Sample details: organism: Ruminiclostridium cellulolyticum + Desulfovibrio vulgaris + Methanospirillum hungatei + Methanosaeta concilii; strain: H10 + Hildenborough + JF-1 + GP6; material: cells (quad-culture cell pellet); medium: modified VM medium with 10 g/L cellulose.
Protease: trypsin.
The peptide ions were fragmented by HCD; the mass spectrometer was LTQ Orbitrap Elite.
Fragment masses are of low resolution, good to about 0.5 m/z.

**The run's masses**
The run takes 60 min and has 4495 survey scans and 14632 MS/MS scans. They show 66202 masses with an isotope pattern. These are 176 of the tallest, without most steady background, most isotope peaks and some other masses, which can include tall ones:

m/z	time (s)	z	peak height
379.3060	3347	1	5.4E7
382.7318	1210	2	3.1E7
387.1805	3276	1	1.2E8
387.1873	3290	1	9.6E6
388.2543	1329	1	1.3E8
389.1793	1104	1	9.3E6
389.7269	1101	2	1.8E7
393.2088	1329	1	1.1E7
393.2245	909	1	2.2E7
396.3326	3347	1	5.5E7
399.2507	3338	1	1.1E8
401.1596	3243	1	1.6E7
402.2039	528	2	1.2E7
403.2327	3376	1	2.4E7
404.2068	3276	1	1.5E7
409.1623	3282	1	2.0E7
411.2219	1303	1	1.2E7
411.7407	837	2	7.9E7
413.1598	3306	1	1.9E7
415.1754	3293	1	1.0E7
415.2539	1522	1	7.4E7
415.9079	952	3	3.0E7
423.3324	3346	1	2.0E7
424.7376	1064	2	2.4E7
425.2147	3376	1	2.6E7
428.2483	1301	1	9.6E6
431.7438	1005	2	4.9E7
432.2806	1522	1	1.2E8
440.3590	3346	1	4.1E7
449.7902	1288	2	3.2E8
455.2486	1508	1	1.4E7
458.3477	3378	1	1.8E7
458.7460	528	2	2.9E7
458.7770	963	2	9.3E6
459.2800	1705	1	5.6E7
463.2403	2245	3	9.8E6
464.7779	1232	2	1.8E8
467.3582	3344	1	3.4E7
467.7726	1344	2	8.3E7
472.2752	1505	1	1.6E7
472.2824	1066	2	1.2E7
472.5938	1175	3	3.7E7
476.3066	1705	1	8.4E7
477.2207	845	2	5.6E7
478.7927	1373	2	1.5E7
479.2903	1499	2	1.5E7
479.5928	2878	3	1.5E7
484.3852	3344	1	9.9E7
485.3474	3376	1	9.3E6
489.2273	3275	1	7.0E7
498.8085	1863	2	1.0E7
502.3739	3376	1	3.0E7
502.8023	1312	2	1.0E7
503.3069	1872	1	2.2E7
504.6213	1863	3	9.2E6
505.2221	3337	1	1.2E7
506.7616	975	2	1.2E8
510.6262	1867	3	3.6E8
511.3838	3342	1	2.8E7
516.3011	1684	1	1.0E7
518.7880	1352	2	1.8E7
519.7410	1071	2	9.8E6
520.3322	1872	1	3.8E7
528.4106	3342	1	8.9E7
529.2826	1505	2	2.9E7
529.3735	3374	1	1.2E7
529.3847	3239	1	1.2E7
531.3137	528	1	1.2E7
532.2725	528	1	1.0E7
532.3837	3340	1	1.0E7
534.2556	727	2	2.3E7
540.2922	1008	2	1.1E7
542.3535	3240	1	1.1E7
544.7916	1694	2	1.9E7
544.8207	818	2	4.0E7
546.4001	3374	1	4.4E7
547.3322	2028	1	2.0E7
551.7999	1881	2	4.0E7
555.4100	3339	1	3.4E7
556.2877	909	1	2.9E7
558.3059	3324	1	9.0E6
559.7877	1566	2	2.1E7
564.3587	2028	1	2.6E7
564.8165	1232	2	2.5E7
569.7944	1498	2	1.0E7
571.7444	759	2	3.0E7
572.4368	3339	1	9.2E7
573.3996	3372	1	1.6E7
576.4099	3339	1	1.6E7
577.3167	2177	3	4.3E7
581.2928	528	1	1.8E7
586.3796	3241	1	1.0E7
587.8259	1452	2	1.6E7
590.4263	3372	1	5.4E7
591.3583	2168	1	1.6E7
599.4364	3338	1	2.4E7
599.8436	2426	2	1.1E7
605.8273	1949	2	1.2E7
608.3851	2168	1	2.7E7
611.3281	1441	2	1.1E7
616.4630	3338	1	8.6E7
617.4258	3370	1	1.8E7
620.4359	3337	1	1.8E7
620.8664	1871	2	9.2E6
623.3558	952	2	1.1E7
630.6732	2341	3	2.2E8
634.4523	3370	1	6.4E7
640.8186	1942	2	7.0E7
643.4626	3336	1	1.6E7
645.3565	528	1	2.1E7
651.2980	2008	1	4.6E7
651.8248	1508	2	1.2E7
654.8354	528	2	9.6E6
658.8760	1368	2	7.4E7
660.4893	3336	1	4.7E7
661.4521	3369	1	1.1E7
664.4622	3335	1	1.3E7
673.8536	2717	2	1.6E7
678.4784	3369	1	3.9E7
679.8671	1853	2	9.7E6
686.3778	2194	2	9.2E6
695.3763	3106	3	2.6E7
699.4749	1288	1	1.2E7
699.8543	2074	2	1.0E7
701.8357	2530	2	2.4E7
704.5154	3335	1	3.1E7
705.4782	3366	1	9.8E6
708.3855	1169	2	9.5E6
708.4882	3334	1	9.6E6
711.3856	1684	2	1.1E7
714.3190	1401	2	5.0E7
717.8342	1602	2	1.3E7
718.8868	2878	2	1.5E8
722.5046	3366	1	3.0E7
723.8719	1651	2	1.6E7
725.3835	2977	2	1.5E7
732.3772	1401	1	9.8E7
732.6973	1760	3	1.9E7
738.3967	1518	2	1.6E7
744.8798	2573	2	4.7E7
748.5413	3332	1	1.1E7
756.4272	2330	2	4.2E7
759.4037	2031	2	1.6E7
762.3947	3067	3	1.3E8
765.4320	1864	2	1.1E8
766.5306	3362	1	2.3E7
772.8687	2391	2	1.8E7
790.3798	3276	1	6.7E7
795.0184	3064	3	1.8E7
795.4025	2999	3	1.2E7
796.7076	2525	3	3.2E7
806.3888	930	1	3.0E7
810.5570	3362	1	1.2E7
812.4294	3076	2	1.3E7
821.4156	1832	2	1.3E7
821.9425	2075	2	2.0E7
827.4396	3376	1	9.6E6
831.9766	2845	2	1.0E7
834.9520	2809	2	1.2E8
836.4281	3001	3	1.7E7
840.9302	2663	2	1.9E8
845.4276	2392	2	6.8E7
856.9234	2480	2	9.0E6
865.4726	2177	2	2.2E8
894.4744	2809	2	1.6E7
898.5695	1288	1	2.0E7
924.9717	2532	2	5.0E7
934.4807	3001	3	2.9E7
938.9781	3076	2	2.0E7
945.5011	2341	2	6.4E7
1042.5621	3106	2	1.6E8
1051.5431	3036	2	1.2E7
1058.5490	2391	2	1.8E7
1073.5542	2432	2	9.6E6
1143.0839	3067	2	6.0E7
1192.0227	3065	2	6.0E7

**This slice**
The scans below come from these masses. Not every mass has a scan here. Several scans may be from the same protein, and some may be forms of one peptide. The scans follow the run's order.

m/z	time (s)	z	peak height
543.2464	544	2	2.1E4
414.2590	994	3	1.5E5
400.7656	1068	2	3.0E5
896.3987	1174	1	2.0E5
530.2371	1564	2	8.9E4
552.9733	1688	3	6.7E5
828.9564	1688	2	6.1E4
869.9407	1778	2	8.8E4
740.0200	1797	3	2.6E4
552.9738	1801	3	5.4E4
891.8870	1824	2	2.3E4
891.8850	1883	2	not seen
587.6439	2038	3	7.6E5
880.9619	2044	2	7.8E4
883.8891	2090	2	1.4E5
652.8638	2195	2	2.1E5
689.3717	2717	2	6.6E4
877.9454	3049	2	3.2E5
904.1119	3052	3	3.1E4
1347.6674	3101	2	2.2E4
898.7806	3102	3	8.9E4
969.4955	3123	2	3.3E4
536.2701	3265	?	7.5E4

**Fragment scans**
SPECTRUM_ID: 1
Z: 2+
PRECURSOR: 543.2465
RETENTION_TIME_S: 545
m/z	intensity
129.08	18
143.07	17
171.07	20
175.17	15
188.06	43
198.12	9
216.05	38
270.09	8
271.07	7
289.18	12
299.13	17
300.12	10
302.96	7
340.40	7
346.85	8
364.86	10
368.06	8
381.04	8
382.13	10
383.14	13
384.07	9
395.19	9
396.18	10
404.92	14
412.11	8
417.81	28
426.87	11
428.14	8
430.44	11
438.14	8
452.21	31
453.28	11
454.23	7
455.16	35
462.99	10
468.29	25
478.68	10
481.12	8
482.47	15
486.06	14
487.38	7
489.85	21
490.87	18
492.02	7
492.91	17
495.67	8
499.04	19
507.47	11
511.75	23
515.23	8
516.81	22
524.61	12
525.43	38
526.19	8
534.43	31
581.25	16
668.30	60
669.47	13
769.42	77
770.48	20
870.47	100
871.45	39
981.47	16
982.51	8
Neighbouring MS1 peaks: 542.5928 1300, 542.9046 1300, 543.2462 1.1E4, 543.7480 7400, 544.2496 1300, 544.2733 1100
Fragment annotation:
175.17 → y1
452.21 → y3
581.25 → y4
668.30 → y5
769.42 → y6
870.47 → y7
216.05 → b2
198.12 → b2-H2O
299.13 → b3-H2O
188.06 → a2
289.18 → y2 or a3
534.43 → parent-H2O++
453.28 → y3 13C
669.47 → y5 13C
770.48 → y6 13C
871.45 → y7 13C
Putative peptide: NTTTSEYNR, near certain, 99%
Protein: Penicillin-binding protein 2 (Ccel_2560, B8I6C3)

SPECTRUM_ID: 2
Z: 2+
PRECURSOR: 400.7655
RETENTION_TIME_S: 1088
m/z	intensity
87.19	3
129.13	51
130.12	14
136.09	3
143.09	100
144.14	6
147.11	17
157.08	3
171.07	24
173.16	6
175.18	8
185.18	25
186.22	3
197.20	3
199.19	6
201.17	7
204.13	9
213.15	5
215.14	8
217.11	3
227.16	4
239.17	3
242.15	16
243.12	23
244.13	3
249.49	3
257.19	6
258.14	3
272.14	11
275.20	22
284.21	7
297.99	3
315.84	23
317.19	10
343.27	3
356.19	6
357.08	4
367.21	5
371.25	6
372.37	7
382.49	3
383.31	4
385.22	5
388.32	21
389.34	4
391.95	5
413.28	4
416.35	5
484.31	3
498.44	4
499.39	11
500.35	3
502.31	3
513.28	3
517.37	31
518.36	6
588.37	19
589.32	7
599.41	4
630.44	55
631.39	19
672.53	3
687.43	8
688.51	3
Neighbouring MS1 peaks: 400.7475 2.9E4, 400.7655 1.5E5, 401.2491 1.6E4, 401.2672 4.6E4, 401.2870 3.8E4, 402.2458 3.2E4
Fragment annotation:
147.11 → y1
275.20 → y2
388.32 → y3
517.37 → y4
630.44 → y5
315.84 → y5++
171.07 → b2
284.21 → b3
413.28 → b4
129.13 → y1-H2O
257.19 → y2-H2O
371.25 → y3-NH3
499.39 → y4-H2O
143.09 → a2
385.22 → a4
389.34 → y3 13C
518.36 → y4 13C
631.39 → y5 13C
Putative peptide: GLLEIKK, very likely, 90%
Protein: Extracellular solute-binding protein family 1 (Ccel_2112, B8I424)

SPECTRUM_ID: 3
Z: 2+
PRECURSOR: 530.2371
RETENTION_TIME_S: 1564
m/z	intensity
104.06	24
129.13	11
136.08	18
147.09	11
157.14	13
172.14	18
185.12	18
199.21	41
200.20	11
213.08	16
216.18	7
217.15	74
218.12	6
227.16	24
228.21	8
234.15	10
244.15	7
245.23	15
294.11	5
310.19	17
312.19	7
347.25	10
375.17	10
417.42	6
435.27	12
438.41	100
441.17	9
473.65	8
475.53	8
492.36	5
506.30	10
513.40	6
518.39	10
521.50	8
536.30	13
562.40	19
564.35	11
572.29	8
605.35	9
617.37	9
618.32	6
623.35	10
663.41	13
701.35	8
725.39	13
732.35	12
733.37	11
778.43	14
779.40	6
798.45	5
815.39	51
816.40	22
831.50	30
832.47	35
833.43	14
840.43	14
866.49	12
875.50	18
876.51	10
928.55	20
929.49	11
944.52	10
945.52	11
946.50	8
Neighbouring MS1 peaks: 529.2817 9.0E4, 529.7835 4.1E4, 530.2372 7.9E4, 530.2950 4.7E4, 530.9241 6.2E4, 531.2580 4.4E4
Fragment annotation:
147.09 → y1
310.19 → y2
441.17 → y3
572.29 → y4
701.35 → y5
815.39 → y6
928.55 → y7
245.23 → b2
129.13 → y1-H2O
798.45 → y6-NH3
227.16 → b2-H2O
732.35 → b6-H2O
217.15 → a2
521.50 → parent-H2O++
136.08 → imm(Y)
816.40 → y6 13C
929.49 → y7 13C
Putative peptide: MLNEMMYK, near certain, 99%
Protein: Penicillin-binding protein 2 (Ccel_2560, B8I6C3)

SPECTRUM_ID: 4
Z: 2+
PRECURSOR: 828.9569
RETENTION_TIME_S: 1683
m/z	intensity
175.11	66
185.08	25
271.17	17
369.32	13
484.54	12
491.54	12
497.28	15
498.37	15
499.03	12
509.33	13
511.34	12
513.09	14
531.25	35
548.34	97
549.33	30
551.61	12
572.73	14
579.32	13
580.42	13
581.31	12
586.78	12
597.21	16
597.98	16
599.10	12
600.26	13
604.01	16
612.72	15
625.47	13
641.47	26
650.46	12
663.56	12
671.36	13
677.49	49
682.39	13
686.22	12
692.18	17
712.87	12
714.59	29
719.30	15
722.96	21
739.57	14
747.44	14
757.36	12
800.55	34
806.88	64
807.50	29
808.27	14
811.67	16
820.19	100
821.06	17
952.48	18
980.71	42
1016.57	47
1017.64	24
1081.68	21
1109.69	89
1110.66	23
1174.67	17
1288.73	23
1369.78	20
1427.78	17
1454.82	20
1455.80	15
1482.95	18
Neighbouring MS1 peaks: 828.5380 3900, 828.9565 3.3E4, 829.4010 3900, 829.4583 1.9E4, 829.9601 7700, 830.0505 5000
Fragment annotation:
175.11 → y1
548.34 → y4
677.49 → y5
1016.57 → y8
1174.67 → y10
1288.73 → y11
722.96 → y12++
369.32 → b3
641.47 → b6
980.71 → b9
1109.69 → b10
1369.78 → b12
1482.95 → b13
271.17 → y2-NH3
1427.78 → y12-NH3
185.08 → a2
820.19 → parent-H2O++
549.33 → y4 13C
1017.64 → y8 13C
1110.66 → b10 13C
Putative peptide: VIRNGTPLEEPYIR, near certain, 99%
Protein: Signal peptidase I (Ccel_2462, B8I626)

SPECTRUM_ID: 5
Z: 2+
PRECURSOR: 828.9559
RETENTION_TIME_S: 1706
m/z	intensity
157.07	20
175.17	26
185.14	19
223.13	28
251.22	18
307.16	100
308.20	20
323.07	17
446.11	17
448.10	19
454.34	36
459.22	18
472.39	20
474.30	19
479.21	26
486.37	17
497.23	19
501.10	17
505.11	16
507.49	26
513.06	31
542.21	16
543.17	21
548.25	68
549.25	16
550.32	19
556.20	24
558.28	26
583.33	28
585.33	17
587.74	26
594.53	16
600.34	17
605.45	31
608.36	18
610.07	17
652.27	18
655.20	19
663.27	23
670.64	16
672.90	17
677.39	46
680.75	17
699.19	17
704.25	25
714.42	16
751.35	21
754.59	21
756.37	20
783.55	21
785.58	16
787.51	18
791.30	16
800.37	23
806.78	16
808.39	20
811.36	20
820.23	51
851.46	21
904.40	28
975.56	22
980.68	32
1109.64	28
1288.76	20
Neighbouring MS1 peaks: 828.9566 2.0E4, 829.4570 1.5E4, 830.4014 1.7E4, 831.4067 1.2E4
Same precursor as scan 4 and at about the same time. Recurring here: scan 4's b9, b10, y1, y4, y5 and y11.
Fragment annotation:
175.17 → y1
548.25 → y4
677.39 → y5
1288.76 → y11
851.46 → b8
980.68 → b9
1109.64 → b10
157.07 → y1-H2O
185.14 → a2
820.23 → parent-H2O++
549.25 → y4 13C
Putative peptide: VIRNGTPLEEPYIR, very likely, 90%
Protein: Signal peptidase I (Ccel_2462, B8I626)

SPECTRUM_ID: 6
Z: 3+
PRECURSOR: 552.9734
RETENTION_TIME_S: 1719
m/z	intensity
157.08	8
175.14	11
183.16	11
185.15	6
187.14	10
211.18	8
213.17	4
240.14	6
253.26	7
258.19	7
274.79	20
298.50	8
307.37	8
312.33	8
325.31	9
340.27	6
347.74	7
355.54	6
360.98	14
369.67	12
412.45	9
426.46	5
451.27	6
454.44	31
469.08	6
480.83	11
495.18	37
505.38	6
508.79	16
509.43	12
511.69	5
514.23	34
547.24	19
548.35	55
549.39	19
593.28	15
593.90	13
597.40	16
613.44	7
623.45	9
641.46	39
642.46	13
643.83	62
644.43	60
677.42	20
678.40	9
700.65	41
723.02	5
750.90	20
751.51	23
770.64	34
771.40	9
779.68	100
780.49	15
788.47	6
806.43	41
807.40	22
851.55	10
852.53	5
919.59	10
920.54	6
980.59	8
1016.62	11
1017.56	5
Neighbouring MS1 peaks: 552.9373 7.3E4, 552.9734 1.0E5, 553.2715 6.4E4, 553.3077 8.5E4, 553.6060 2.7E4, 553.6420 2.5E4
The same neutral mass as scan 4, in a different charge state. Shared peaks include that scan's b6, b9, y1, y4, y5, y8 and y12++.
Fragment annotation:
175.14 → y1
451.27 → y3
548.35 → y4
274.79 → y4++
677.42 → y5
806.43 → y6
919.59 → y7
1016.62 → y8
508.79 → y8++
723.02 → y12++
779.68 → y13++
213.17 → b2
641.46 → b6
369.67 → b7++
851.55 → b8
426.46 → b8++
980.59 → b9
157.08 → y1-H2O
788.47 → y6-H2O
770.64 → y13-H2O++
623.45 → b6-H2O
360.98 → b7-H2O++
613.44 → a6
547.24 → parent-H2O+++
549.39 → y4 13C
642.46 → b6 13C
678.40 → y5 13C
807.40 → y6 13C
852.53 → b8 13C
920.54 → y7 13C
1017.56 → y8 13C
Putative peptide: VIRNGTPLEEPYIR, near certain, 99%
Protein: Signal peptidase I (Ccel_2462, B8I626)

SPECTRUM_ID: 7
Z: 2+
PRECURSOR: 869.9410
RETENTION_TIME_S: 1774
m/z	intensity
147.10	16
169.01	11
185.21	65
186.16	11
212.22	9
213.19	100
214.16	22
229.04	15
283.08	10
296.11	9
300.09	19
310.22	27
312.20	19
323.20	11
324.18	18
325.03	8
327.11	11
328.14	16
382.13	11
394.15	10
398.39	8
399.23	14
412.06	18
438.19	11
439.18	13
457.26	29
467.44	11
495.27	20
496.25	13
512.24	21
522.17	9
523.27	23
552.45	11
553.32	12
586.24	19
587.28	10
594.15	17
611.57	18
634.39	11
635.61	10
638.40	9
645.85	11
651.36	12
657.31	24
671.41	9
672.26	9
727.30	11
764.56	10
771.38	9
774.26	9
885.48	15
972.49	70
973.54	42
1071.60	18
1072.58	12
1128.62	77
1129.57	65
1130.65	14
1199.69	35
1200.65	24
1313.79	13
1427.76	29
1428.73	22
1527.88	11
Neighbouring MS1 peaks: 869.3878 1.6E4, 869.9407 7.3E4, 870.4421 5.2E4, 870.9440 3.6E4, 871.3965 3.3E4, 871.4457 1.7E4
Fragment annotation:
147.10 → y1
310.22 → y2
457.26 → y3
586.24 → y4
657.31 → y5
771.38 → y6
885.48 → y7
972.49 → y8
1071.60 → y9
1128.62 → y10
1199.69 → y11
1313.79 → y12
1427.76 → y13
213.19 → b2
312.20 → b3
611.57 → b6
439.18 → y3-H2O
523.27 → b5-NH3
651.36 → b7-NH3
185.21 → a2
398.39 → a4
512.24 → a5
587.28 → y4 13C
973.54 → y8 13C
1072.58 → y9 13C
1129.57 → y10 13C
1200.65 → y11 13C
1428.73 → y13 13C
Putative peptide: VLVNNAGVSNNAEFYK, near certain, 99%
Protein: Short-chain dehydrogenase/reductase SDR (Ccel_0911, B8I8P9)

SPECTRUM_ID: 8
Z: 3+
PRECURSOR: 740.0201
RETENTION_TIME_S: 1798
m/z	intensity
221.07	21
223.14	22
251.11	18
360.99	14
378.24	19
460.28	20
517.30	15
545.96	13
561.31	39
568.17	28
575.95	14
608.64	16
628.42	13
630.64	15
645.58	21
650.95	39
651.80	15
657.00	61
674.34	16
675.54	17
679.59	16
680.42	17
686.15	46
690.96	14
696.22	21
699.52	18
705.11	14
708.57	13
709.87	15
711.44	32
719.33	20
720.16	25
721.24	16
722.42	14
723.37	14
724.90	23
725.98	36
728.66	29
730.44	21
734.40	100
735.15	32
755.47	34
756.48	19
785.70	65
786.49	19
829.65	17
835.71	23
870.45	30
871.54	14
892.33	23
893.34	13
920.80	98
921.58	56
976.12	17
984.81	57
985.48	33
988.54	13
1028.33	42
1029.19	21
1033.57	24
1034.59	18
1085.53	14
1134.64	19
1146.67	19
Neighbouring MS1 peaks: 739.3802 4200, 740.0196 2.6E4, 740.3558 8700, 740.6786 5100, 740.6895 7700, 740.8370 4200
Fragment annotation: no assignments
Putative peptide: not identified

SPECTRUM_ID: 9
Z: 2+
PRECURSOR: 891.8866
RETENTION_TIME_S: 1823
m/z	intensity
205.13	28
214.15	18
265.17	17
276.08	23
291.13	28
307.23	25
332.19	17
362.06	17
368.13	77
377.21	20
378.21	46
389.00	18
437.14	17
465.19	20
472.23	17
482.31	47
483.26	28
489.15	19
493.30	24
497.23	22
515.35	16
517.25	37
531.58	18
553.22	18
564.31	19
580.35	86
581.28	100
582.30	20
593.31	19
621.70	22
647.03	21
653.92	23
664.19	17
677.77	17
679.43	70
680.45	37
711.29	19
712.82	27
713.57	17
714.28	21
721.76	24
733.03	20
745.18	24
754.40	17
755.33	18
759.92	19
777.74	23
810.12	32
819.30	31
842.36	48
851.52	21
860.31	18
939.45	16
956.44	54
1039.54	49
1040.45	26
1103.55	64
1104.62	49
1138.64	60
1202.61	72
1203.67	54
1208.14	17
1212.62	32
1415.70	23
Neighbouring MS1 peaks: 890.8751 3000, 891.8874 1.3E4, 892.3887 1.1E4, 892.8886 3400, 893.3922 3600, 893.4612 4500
Fragment annotation:
291.13 → y3
378.21 → y4
493.30 → y5
580.35 → y6
679.43 → y7
842.36 → y8
956.44 → y9
1103.55 → y10
1202.61 → y11
1415.70 → y13
205.13 → b2
368.13 → b3
482.31 → b4
581.28 → b5
939.45 → y9-NH3
465.19 → b4-NH3
564.31 → b5-NH3
553.22 → a5
582.30 → b5 13C
Putative peptide: M(ox)GYNVVM(ox)NYVSDSSGK, near certain, 99%
Protein: Short-chain dehydrogenase/reductase SDR (Ccel_0911, B8I8P9)

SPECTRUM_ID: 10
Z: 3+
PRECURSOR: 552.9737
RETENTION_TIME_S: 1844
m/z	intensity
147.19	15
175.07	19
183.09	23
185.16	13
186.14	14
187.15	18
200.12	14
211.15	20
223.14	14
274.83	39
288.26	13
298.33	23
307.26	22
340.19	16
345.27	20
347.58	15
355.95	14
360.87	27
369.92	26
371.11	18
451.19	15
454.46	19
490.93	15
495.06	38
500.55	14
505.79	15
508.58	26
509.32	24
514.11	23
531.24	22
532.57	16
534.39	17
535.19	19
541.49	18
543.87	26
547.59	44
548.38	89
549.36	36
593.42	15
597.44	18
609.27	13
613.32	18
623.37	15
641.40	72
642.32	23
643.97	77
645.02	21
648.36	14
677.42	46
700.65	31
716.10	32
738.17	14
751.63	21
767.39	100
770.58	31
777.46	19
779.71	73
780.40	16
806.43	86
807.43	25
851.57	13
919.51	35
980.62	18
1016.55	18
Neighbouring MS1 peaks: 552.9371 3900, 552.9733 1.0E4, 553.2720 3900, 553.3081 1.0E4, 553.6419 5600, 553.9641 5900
The same neutral mass as scan 4, at another charge, but 3 min later. Shared peaks include that scan's b6, b9, y1, y4, y5 and y8.
Fragment annotation:
175.07 → y1
288.26 → y2
548.38 → y4
274.83 → y4++
677.42 → y5
806.43 → y6
919.51 → y7
1016.55 → y8
779.71 → y13++
641.40 → b6
369.92 → b7++
851.57 → b8
980.62 → b9
490.93 → b9++
623.37 → b6-H2O
360.87 → b7-H2O++
185.16 → a2 or b3++
451.19 → y3 or y7-H2O++
549.36 → y4 13C
642.32 → b6 13C
807.43 → y6 13C
Putative peptide: VIRNGTPLEEPYIR, near certain, 99%
Protein: Signal peptidase I (Ccel_2462, B8I626)

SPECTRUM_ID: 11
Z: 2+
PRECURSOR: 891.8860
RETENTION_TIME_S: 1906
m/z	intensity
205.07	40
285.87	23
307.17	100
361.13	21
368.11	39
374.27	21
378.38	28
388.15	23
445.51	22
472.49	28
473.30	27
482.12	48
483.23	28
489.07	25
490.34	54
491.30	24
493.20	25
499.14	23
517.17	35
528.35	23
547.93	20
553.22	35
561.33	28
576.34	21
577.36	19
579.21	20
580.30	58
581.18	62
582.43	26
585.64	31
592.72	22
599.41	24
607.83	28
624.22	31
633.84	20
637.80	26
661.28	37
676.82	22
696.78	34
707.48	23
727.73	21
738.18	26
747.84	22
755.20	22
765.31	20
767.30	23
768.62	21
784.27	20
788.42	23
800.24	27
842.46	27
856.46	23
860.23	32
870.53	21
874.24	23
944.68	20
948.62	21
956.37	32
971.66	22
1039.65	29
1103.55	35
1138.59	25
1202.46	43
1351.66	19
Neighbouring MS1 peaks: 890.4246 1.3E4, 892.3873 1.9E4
The same precursor as scan 9. Shared peaks include scan 9's b5, y4, y5, y6, y8, y9, y10 and y11.
Fragment annotation:
378.38 → y4
493.20 → y5
580.30 → y6
842.46 → y8
956.37 → y9
1103.55 → y10
1202.46 → y11
205.07 → b2
368.11 → b3
482.12 → b4
581.18 → b5
361.13 → y4-NH3
553.22 → a5
Putative peptide: M(ox)GYNVVM(ox)NYVSDSSGK, near certain, 99%
Protein: Short-chain dehydrogenase/reductase SDR (Ccel_0911, B8I8P9)

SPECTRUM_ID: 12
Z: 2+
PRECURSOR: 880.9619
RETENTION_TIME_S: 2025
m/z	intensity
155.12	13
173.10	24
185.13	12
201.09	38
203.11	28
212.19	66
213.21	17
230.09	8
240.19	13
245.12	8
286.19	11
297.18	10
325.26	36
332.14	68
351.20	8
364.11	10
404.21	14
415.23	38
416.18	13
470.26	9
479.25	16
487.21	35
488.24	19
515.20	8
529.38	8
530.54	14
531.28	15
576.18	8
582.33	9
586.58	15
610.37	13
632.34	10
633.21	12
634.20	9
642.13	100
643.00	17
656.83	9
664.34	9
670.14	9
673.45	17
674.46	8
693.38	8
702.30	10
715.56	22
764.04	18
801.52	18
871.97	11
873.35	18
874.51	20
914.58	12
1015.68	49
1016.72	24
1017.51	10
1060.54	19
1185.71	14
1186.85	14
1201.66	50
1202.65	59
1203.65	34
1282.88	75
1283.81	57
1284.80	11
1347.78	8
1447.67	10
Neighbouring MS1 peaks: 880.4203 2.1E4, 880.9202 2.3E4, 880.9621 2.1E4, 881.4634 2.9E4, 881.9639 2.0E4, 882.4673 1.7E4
Fragment annotation:
487.21 → y4
673.45 → y6
801.52 → y7
914.58 → y8
1015.68 → y9
1185.71 → y11
1282.88 → y12
642.13 → y12++
715.56 → y13++
203.11 → b2
332.14 → b3
479.25 → b4
576.18 → b5
633.21 → b6
286.19 → y2-NH3
470.26 → y4-NH3
185.13 → b2-H2O
1060.54 → a10
871.97 → parent-H2O++
674.46 → y6 13C
1016.72 → y9 13C
1283.81 → y12 13C
Putative peptide: SDEFPGITIQSVPSRK, near certain, 99%
Protein: Penicillin-binding protein 2 (Ccel_2560, B8I6C3)

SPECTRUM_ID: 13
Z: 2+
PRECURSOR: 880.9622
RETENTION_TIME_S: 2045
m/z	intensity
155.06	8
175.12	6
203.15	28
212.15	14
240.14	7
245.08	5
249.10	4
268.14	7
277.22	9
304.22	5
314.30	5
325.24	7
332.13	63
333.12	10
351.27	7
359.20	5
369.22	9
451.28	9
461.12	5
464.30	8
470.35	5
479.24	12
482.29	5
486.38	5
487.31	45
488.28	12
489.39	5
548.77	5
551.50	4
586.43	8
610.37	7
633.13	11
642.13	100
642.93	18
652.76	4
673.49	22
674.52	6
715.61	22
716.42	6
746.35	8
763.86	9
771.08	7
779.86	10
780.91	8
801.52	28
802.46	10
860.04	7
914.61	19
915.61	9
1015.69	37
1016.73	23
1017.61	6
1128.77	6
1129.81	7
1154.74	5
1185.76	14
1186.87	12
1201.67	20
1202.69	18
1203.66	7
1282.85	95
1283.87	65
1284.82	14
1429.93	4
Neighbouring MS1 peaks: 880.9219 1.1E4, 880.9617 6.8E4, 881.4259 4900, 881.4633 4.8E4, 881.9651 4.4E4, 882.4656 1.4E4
The same precursor as scan 12 and at about the same time. Recurring here: that scan's y6, y7, y8, y9, y11, y12, y12++ and y13++.
Fragment annotation:
487.31 → y4
586.43 → y5
673.49 → y6
801.52 → y7
914.61 → y8
1015.69 → y9
1128.77 → y10
1185.76 → y11
1282.85 → y12
642.13 → y12++
1429.93 → y13
715.61 → y13++
779.86 → y14++
203.15 → b2
332.13 → b3
479.24 → b4
746.35 → b7
470.35 → y4-NH3
771.08 → y14-H2O++
314.30 → b3-H2O
461.12 → b4-H2O
175.12 → a2
304.22 → a3
451.28 → a4
633.13 → y12-H2O++ or b6
488.28 → y4 13C
674.52 → y6 13C
802.46 → y7 13C
915.61 → y8 13C
1016.73 → y9 13C
1186.87 → y11 13C
1283.87 → y12 13C
Putative peptide: SDEFPGITIQSVPSRK, near certain, 99%
Protein: Penicillin-binding protein 2 (Ccel_2560, B8I6C3)

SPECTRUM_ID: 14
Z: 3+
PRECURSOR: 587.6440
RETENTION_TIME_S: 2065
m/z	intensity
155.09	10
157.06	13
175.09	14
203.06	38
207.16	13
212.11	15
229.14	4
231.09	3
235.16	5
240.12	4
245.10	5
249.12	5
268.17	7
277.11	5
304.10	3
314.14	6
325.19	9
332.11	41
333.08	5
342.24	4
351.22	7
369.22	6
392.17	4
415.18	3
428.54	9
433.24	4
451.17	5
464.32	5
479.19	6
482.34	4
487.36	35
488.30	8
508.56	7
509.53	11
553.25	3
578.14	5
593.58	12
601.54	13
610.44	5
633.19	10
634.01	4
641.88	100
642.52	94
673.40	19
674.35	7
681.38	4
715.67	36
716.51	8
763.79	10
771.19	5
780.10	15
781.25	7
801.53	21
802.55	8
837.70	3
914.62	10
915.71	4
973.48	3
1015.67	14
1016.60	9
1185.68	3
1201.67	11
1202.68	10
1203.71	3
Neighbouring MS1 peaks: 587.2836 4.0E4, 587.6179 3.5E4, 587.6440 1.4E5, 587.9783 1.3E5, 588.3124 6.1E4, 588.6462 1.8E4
Same neutral mass as scan 13, in a different charge state and at about the same time. Recurring here: scan 13's y6, y7, y8, y9, y11, y12++, y13++ and y14++.
Fragment annotation:
487.36 → y4
673.40 → y6
801.53 → y7
914.62 → y8
1015.67 → y9
508.56 → y9++
1185.68 → y11
593.58 → y11++
641.88 → y12++
428.54 → y12+++
715.67 → y13++
780.10 → y14++
837.70 → y15++
203.06 → b2
332.11 → b3
479.19 → b4
633.19 → b6
314.14 → b3-H2O
415.18 → b8-H2O++
175.09 → a2
304.10 → a3
451.17 → a4
488.30 → y4 13C
634.01 → b6 13C
674.35 → y6 13C
802.55 → y7 13C
915.71 → y8 13C
1016.60 → y9 13C
Putative peptide: SDEFPGITIQSVPSRK, near certain, 99%
Protein: Penicillin-binding protein 2 (Ccel_2560, B8I6C3)

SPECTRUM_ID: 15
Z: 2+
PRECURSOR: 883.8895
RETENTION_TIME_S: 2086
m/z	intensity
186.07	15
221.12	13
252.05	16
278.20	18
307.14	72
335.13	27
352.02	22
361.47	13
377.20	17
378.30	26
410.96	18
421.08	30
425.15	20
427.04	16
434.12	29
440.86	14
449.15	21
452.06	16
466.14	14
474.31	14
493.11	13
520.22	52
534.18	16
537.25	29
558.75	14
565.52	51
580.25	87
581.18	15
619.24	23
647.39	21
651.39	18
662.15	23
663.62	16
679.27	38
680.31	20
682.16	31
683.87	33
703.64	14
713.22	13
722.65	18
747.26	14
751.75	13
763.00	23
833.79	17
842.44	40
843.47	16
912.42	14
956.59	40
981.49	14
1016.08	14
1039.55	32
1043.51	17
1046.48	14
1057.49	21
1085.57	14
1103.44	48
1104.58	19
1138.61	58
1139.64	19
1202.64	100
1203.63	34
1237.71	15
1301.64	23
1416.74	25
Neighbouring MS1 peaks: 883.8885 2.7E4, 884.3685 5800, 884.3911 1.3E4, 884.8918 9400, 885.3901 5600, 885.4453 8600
Against scan 11, this peptide measures about 15.99 Da lighter. The peaks in common include scan 11's y4, y5, y6, y8, y9, y10 and y11. Moved by the same mass: that scan's b3 to 352.02, b4 to 466.14, b5 to 565.52.
Fragment annotation:
378.30 → y4
493.11 → y5
580.25 → y6
679.27 → y7
842.44 → y8
956.59 → y9
1103.44 → y10
1202.64 → y11
1301.64 → y12
651.39 → y12++
352.02 → b3
466.14 → b4
565.52 → b5
186.07 → y2-H2O
1085.57 → y10-H2O
449.15 → b4-NH3
647.39 → b6-NH3
537.25 → a5
581.18 → y6 13C
680.31 → y7 13C
843.47 → y8 13C
1104.58 → y10 13C
1203.63 → y11 13C
Putative peptide: MGYNVVM(ox)NYVSDSSGK, near certain, 99%
Protein: Short-chain dehydrogenase/reductase SDR (Ccel_0911, B8I8P9)

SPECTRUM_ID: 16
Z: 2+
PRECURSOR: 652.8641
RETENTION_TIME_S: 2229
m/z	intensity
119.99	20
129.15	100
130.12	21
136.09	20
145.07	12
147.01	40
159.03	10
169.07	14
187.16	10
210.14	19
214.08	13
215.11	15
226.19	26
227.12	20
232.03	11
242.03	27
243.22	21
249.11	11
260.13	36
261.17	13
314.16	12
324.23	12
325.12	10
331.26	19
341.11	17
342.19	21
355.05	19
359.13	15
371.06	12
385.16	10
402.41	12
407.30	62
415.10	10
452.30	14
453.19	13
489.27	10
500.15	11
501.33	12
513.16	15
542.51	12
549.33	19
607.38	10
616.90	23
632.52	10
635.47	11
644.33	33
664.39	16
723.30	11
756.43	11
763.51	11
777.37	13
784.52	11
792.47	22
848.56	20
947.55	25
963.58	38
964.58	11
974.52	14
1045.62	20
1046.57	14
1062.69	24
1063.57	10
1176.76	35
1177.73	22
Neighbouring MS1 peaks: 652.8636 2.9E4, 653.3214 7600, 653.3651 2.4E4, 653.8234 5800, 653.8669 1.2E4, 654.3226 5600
Fragment annotation:
147.01 → y1
260.13 → y2
331.26 → y3
792.47 → y8
1062.69 → y11
314.16 → b3
385.16 → b4
513.16 → b5
974.52 → b10
1045.62 → b11
129.15 → y1-H2O
215.11 → a2
644.33 → parent-H2O++
1046.57 → b11 13C
1063.57 → y11 13C
Putative peptide: ELAAKGM(ox)AVSAIK, likely, 70%; alternatively IEAAQKAIDAFK, long shot, 5%; alternatively other, long shot, 25%
More than one peptide fits the precursor and some of the fragments.
Protein: Bifunctional protein GlmU (glmU, F4BZC3, Methanothrix soehngenii), if the peptide is right

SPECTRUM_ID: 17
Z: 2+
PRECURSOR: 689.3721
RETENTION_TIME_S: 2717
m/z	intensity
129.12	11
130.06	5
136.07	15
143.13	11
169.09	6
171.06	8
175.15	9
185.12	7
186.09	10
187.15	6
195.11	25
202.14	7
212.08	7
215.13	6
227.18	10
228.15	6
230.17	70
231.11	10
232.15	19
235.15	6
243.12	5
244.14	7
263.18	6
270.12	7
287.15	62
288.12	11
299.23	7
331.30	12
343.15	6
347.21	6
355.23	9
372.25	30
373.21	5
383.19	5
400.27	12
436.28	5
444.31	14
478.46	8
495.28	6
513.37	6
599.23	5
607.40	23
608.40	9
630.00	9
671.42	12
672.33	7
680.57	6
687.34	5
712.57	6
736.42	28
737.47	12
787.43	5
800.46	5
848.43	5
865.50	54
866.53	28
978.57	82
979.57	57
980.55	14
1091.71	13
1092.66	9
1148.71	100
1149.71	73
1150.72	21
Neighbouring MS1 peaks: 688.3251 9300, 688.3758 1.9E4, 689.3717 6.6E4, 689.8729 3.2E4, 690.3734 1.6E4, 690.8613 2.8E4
Fragment annotation:
175.15 → y1
232.15 → y2
331.30 → y3
444.31 → y4
607.40 → y5
736.42 → y6
865.50 → y7
978.57 → y8
1091.71 → y9
1148.71 → y10
230.17 → b2
287.15 → b3
400.27 → b4
513.37 → b5
215.13 → y2-NH3
848.43 → y7-NH3
630.00 → y11-H2O++
212.08 → b2-H2O
270.12 → b3-NH3
383.19 → b4-NH3
495.28 → b5-H2O
202.14 → a2
372.25 → a4
680.57 → parent-H2O++
136.07 → imm(Y)
608.40 → y5 13C
737.47 → y6 13C
866.53 → y7 13C
979.57 → y8 13C
1092.66 → y9 13C
1149.71 → y10 13C
Putative peptide: TQGILEEYLVGR, near certain, 99%
Protein: PfkB domain protein (Ccel_1155, B8I012)

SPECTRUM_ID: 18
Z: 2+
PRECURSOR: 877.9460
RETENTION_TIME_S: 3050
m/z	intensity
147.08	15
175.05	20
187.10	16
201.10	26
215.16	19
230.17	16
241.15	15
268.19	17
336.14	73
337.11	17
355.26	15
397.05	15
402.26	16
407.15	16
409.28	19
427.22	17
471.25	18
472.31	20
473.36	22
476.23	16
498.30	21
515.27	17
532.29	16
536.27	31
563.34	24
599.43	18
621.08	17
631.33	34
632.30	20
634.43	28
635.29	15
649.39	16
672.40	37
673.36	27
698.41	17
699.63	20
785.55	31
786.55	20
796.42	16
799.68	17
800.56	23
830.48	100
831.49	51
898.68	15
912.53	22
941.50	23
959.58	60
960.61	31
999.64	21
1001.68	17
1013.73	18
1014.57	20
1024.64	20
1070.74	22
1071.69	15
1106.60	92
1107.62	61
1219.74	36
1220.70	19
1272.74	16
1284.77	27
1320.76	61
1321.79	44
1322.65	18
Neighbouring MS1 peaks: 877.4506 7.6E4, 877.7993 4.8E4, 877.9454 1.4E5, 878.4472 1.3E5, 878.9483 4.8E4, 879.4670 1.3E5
Fragment annotation:
147.08 → y1
476.23 → y4
563.34 → y5
634.43 → y6
830.48 → y8
959.58 → y9
1106.60 → y10
1219.74 → y11
1320.76 → y12
336.14 → b3
536.27 → b5
649.39 → b6
796.42 → b7
941.50 → y9-H2O
631.33 → b6-H2O
635.29 → y6 13C
831.49 → y8 13C
960.61 → y9 13C
1107.62 → y10 13C
1220.70 → y11 13C
1321.79 → y12 13C
Putative peptide: GDYVTLFEPVASSLEK, near certain, 99%
Protein: SsuA/THI5-like domain-containing protein (Ccel_0878, B8I8L7)

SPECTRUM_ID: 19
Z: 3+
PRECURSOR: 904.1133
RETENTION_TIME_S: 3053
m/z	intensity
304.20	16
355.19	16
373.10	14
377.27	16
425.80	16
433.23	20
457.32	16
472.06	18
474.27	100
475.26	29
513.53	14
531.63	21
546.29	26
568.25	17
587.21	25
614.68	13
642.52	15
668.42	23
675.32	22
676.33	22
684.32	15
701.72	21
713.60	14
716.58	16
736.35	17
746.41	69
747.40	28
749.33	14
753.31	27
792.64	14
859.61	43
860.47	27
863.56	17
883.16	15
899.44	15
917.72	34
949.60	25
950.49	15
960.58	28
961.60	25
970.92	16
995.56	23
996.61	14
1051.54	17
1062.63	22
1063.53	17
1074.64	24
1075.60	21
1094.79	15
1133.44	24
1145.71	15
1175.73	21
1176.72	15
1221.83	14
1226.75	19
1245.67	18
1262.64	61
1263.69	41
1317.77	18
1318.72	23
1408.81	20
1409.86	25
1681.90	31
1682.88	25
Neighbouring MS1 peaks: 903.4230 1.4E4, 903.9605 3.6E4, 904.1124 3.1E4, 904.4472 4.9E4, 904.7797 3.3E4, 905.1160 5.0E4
Fragment annotation:
304.20 → y2
433.23 → y3
546.29 → y4
675.32 → y5
746.41 → y6
859.61 → y7
960.58 → y8
1074.64 → y9
1175.73 → y10
1262.64 → y11
753.31 → b7
949.60 → b9
1062.63 → b10
668.42 → b13++
1245.67 → y11-NH3
474.27 → b5-H2O
736.35 → b7-NH3
917.72 → b18-H2O++
377.27 → a4 or b7++
475.26 → b5-H2O 13C
747.40 → y6 13C
860.47 → y7 13C
950.49 → b9 13C
1063.53 → b10 13C
1176.72 → y10 13C
1263.69 → y11 13C
Putative peptide: YAGISM(ox)NPVLADSISTNTIAELEER, near certain, 99%
Protein: Penicillin-binding protein 2 (Ccel_2560, B8I6C3)

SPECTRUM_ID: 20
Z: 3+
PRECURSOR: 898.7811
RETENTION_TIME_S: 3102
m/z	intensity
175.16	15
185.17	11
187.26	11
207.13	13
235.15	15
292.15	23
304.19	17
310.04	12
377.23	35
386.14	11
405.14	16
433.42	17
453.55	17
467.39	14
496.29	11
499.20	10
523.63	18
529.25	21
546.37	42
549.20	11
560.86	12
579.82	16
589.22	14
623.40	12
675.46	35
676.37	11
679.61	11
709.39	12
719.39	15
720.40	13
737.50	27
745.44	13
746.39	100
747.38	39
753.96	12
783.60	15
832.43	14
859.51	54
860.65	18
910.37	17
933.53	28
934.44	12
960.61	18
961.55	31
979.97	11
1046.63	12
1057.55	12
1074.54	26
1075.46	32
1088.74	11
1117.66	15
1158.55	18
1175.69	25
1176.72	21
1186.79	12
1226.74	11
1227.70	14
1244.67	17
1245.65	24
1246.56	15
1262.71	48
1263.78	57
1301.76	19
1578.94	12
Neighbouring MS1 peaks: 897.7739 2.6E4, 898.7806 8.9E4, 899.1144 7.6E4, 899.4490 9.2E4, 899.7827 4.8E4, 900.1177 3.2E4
Compared with scan 19, this peptide measures about 16.00 Da lighter. Recurring here: that scan's y4, y5, y6, y7, y8, y9, y10 and y11. Shifted by that mass: scan 19's b7 to 737.50, b9 to 933.53, b10 to 1046.63.
Fragment annotation:
175.16 → y1
304.19 → y2
433.42 → y3
546.37 → y4
675.46 → y5
746.39 → y6
859.51 → y7
960.61 → y8
1074.54 → y9
1175.69 → y10
1262.71 → y11
979.97 → y18++
235.15 → b2
292.15 → b3
623.40 → b6
737.50 → b7
933.53 → b9
1046.63 → b10
1117.66 → b11
1075.46 → b21++
1057.55 → y9-NH3
1244.67 → y11-H2O
1245.65 → y11-NH3
679.61 → y12-H2O++
719.39 → b7-H2O
207.13 → a2
709.39 → a7
676.37 → y5 13C
747.38 → y6 13C
860.65 → y7 13C
934.44 → b9 13C
1176.72 → y10 13C
1246.56 → y11-NH3 13C
Putative peptide: YAGISMNPVLADSISTNTIAELEER, near certain, 99%
Protein: Penicillin-binding protein 2 (Ccel_2560, B8I6C3)

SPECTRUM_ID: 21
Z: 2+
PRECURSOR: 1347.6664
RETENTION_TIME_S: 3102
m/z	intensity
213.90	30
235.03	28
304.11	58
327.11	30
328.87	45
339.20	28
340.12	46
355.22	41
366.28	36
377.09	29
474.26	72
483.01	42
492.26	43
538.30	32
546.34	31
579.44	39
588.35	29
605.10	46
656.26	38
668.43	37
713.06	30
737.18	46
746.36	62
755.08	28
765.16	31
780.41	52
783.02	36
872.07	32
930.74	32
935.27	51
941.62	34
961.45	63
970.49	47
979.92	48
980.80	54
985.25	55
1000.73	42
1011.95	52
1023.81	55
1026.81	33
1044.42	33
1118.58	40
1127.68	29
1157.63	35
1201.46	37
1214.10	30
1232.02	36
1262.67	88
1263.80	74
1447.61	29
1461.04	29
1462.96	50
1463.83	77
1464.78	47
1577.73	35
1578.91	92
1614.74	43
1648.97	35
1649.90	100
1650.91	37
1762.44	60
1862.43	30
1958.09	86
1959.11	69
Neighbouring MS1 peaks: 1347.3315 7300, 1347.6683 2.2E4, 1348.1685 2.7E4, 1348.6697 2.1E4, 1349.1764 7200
Same neutral mass as scan 20, at another charge and at about the same time. Shared peaks include scan 20's b2, b7, y2, y4, y6, y11 and y18++.
Fragment annotation:
304.11 → y2
546.34 → y4
746.36 → y6
1262.67 → y11
1462.96 → y13
1577.73 → y14
1648.97 → y15
1958.09 → y18
979.92 → y18++
235.03 → b2
492.26 → b5
737.18 → b7
474.26 → b5-H2O
377.09 → a4
1263.80 → y11 13C
1959.11 → y18 13C
Putative peptide: YAGISMNPVLADSISTNTIAELEER, very likely, 90%
Protein: Penicillin-binding protein 2 (Ccel_2560, B8I6C3)

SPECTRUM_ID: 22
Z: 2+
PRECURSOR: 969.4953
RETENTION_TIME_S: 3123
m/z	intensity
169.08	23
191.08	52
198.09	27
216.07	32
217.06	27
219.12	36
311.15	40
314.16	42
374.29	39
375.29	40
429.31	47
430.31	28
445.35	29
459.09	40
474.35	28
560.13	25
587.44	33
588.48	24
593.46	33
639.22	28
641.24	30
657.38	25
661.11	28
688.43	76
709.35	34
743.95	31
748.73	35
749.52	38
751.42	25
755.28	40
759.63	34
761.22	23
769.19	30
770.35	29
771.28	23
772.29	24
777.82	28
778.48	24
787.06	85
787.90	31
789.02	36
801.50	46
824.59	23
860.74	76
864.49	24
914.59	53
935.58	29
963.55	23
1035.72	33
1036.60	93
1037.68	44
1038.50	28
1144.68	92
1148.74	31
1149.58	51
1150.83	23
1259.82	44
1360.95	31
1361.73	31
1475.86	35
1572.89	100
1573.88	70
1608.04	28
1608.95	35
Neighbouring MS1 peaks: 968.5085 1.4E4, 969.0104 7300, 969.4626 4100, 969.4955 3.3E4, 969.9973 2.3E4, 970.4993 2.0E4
Fragment annotation:
375.29 → y3
474.35 → y4
587.44 → y5
688.43 → y6
801.50 → y7
914.59 → y8
1144.68 → y10
1259.82 → y11
1360.95 → y12
1475.86 → y13
1572.89 → y14
787.06 → y14++
860.74 → y15++
219.12 → b2
445.35 → b4-H2O
191.08 → a2
1573.88 → y14 13C
Putative peptide: AFFPDTDTELLTIVAER, near certain, 99%
Protein: SsuA/THI5-like domain-containing protein (Ccel_0878, B8I8L7)

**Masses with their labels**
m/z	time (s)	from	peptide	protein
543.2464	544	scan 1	NTTTSEYNR	Penicillin-binding protein 2 (B8I6C3)
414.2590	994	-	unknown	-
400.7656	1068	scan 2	GLLEIKK	Extracellular solute-binding protein family 1 (B8I424)
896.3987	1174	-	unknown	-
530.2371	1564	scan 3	MLNEMMYK	Penicillin-binding protein 2 (B8I6C3)
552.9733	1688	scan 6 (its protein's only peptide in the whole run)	VIRNGTPLEEPYIR	Signal peptidase I (B8I626) (rests on one peptide)
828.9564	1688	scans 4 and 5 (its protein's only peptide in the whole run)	VIRNGTPLEEPYIR	Signal peptidase I (B8I626) (rests on one peptide)
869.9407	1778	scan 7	VLVNNAGVSNNAEFYK	Short-chain dehydrogenase/reductase SDR (B8I8P9)
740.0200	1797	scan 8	unknown	-
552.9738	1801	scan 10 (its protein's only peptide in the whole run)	VIRNGTPLEEPYIR	Signal peptidase I (B8I626) (rests on one peptide)
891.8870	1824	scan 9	M(ox)GYNVVM(ox)NYVSDSSGK	Short-chain dehydrogenase/reductase SDR (B8I8P9)
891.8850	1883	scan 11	M(ox)GYNVVM(ox)NYVSDSSGK	Short-chain dehydrogenase/reductase SDR (B8I8P9)
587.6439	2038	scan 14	SDEFPGITIQSVPSRK	Penicillin-binding protein 2 (B8I6C3)
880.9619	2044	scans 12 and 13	SDEFPGITIQSVPSRK	Penicillin-binding protein 2 (B8I6C3)
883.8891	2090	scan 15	MGYNVVM(ox)NYVSDSSGK	Short-chain dehydrogenase/reductase SDR (B8I8P9)
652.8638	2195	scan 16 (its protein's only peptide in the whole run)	ELAAKGM(ox)AVSAIK (uncertain)	glmU, if the peptide is right (rests on one peptide)
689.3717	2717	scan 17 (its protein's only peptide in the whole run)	TQGILEEYLVGR	PfkB domain protein (B8I012) (rests on one peptide)
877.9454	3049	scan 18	GDYVTLFEPVASSLEK	SsuA/THI5-like domain-containing protein (B8I8L7)
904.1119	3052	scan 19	YAGISM(ox)NPVLADSISTNTIAELEER	Penicillin-binding protein 2 (B8I6C3)
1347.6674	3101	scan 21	YAGISMNPVLADSISTNTIAELEER	Penicillin-binding protein 2 (B8I6C3)
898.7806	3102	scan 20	YAGISMNPVLADSISTNTIAELEER	Penicillin-binding protein 2 (B8I6C3)
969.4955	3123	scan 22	AFFPDTDTELLTIVAER	SsuA/THI5-like domain-containing protein (B8I8L7)
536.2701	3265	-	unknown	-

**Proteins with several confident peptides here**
- Scans 1, 3, 12, 13, 14, 19, 20 and 21: 4 peptides of Penicillin-binding protein 2 (Ccel_2560, B8I6C3). These scans cover residues 87-94, 182-222 and 388-396 of its 700 residues.
- Scans 7, 9, 11 and 15: 2 peptides of Short-chain dehydrogenase/reductase SDR (Ccel_0911, B8I8P9). These scans cover residues 25-40 and 86-101 of its 246 residues.
- Scans 18 and 22: 2 peptides of SsuA/THI5-like domain-containing protein (Ccel_0878, B8I8L7). These scans cover residues 183-198 and 262-278 of its 329 residues.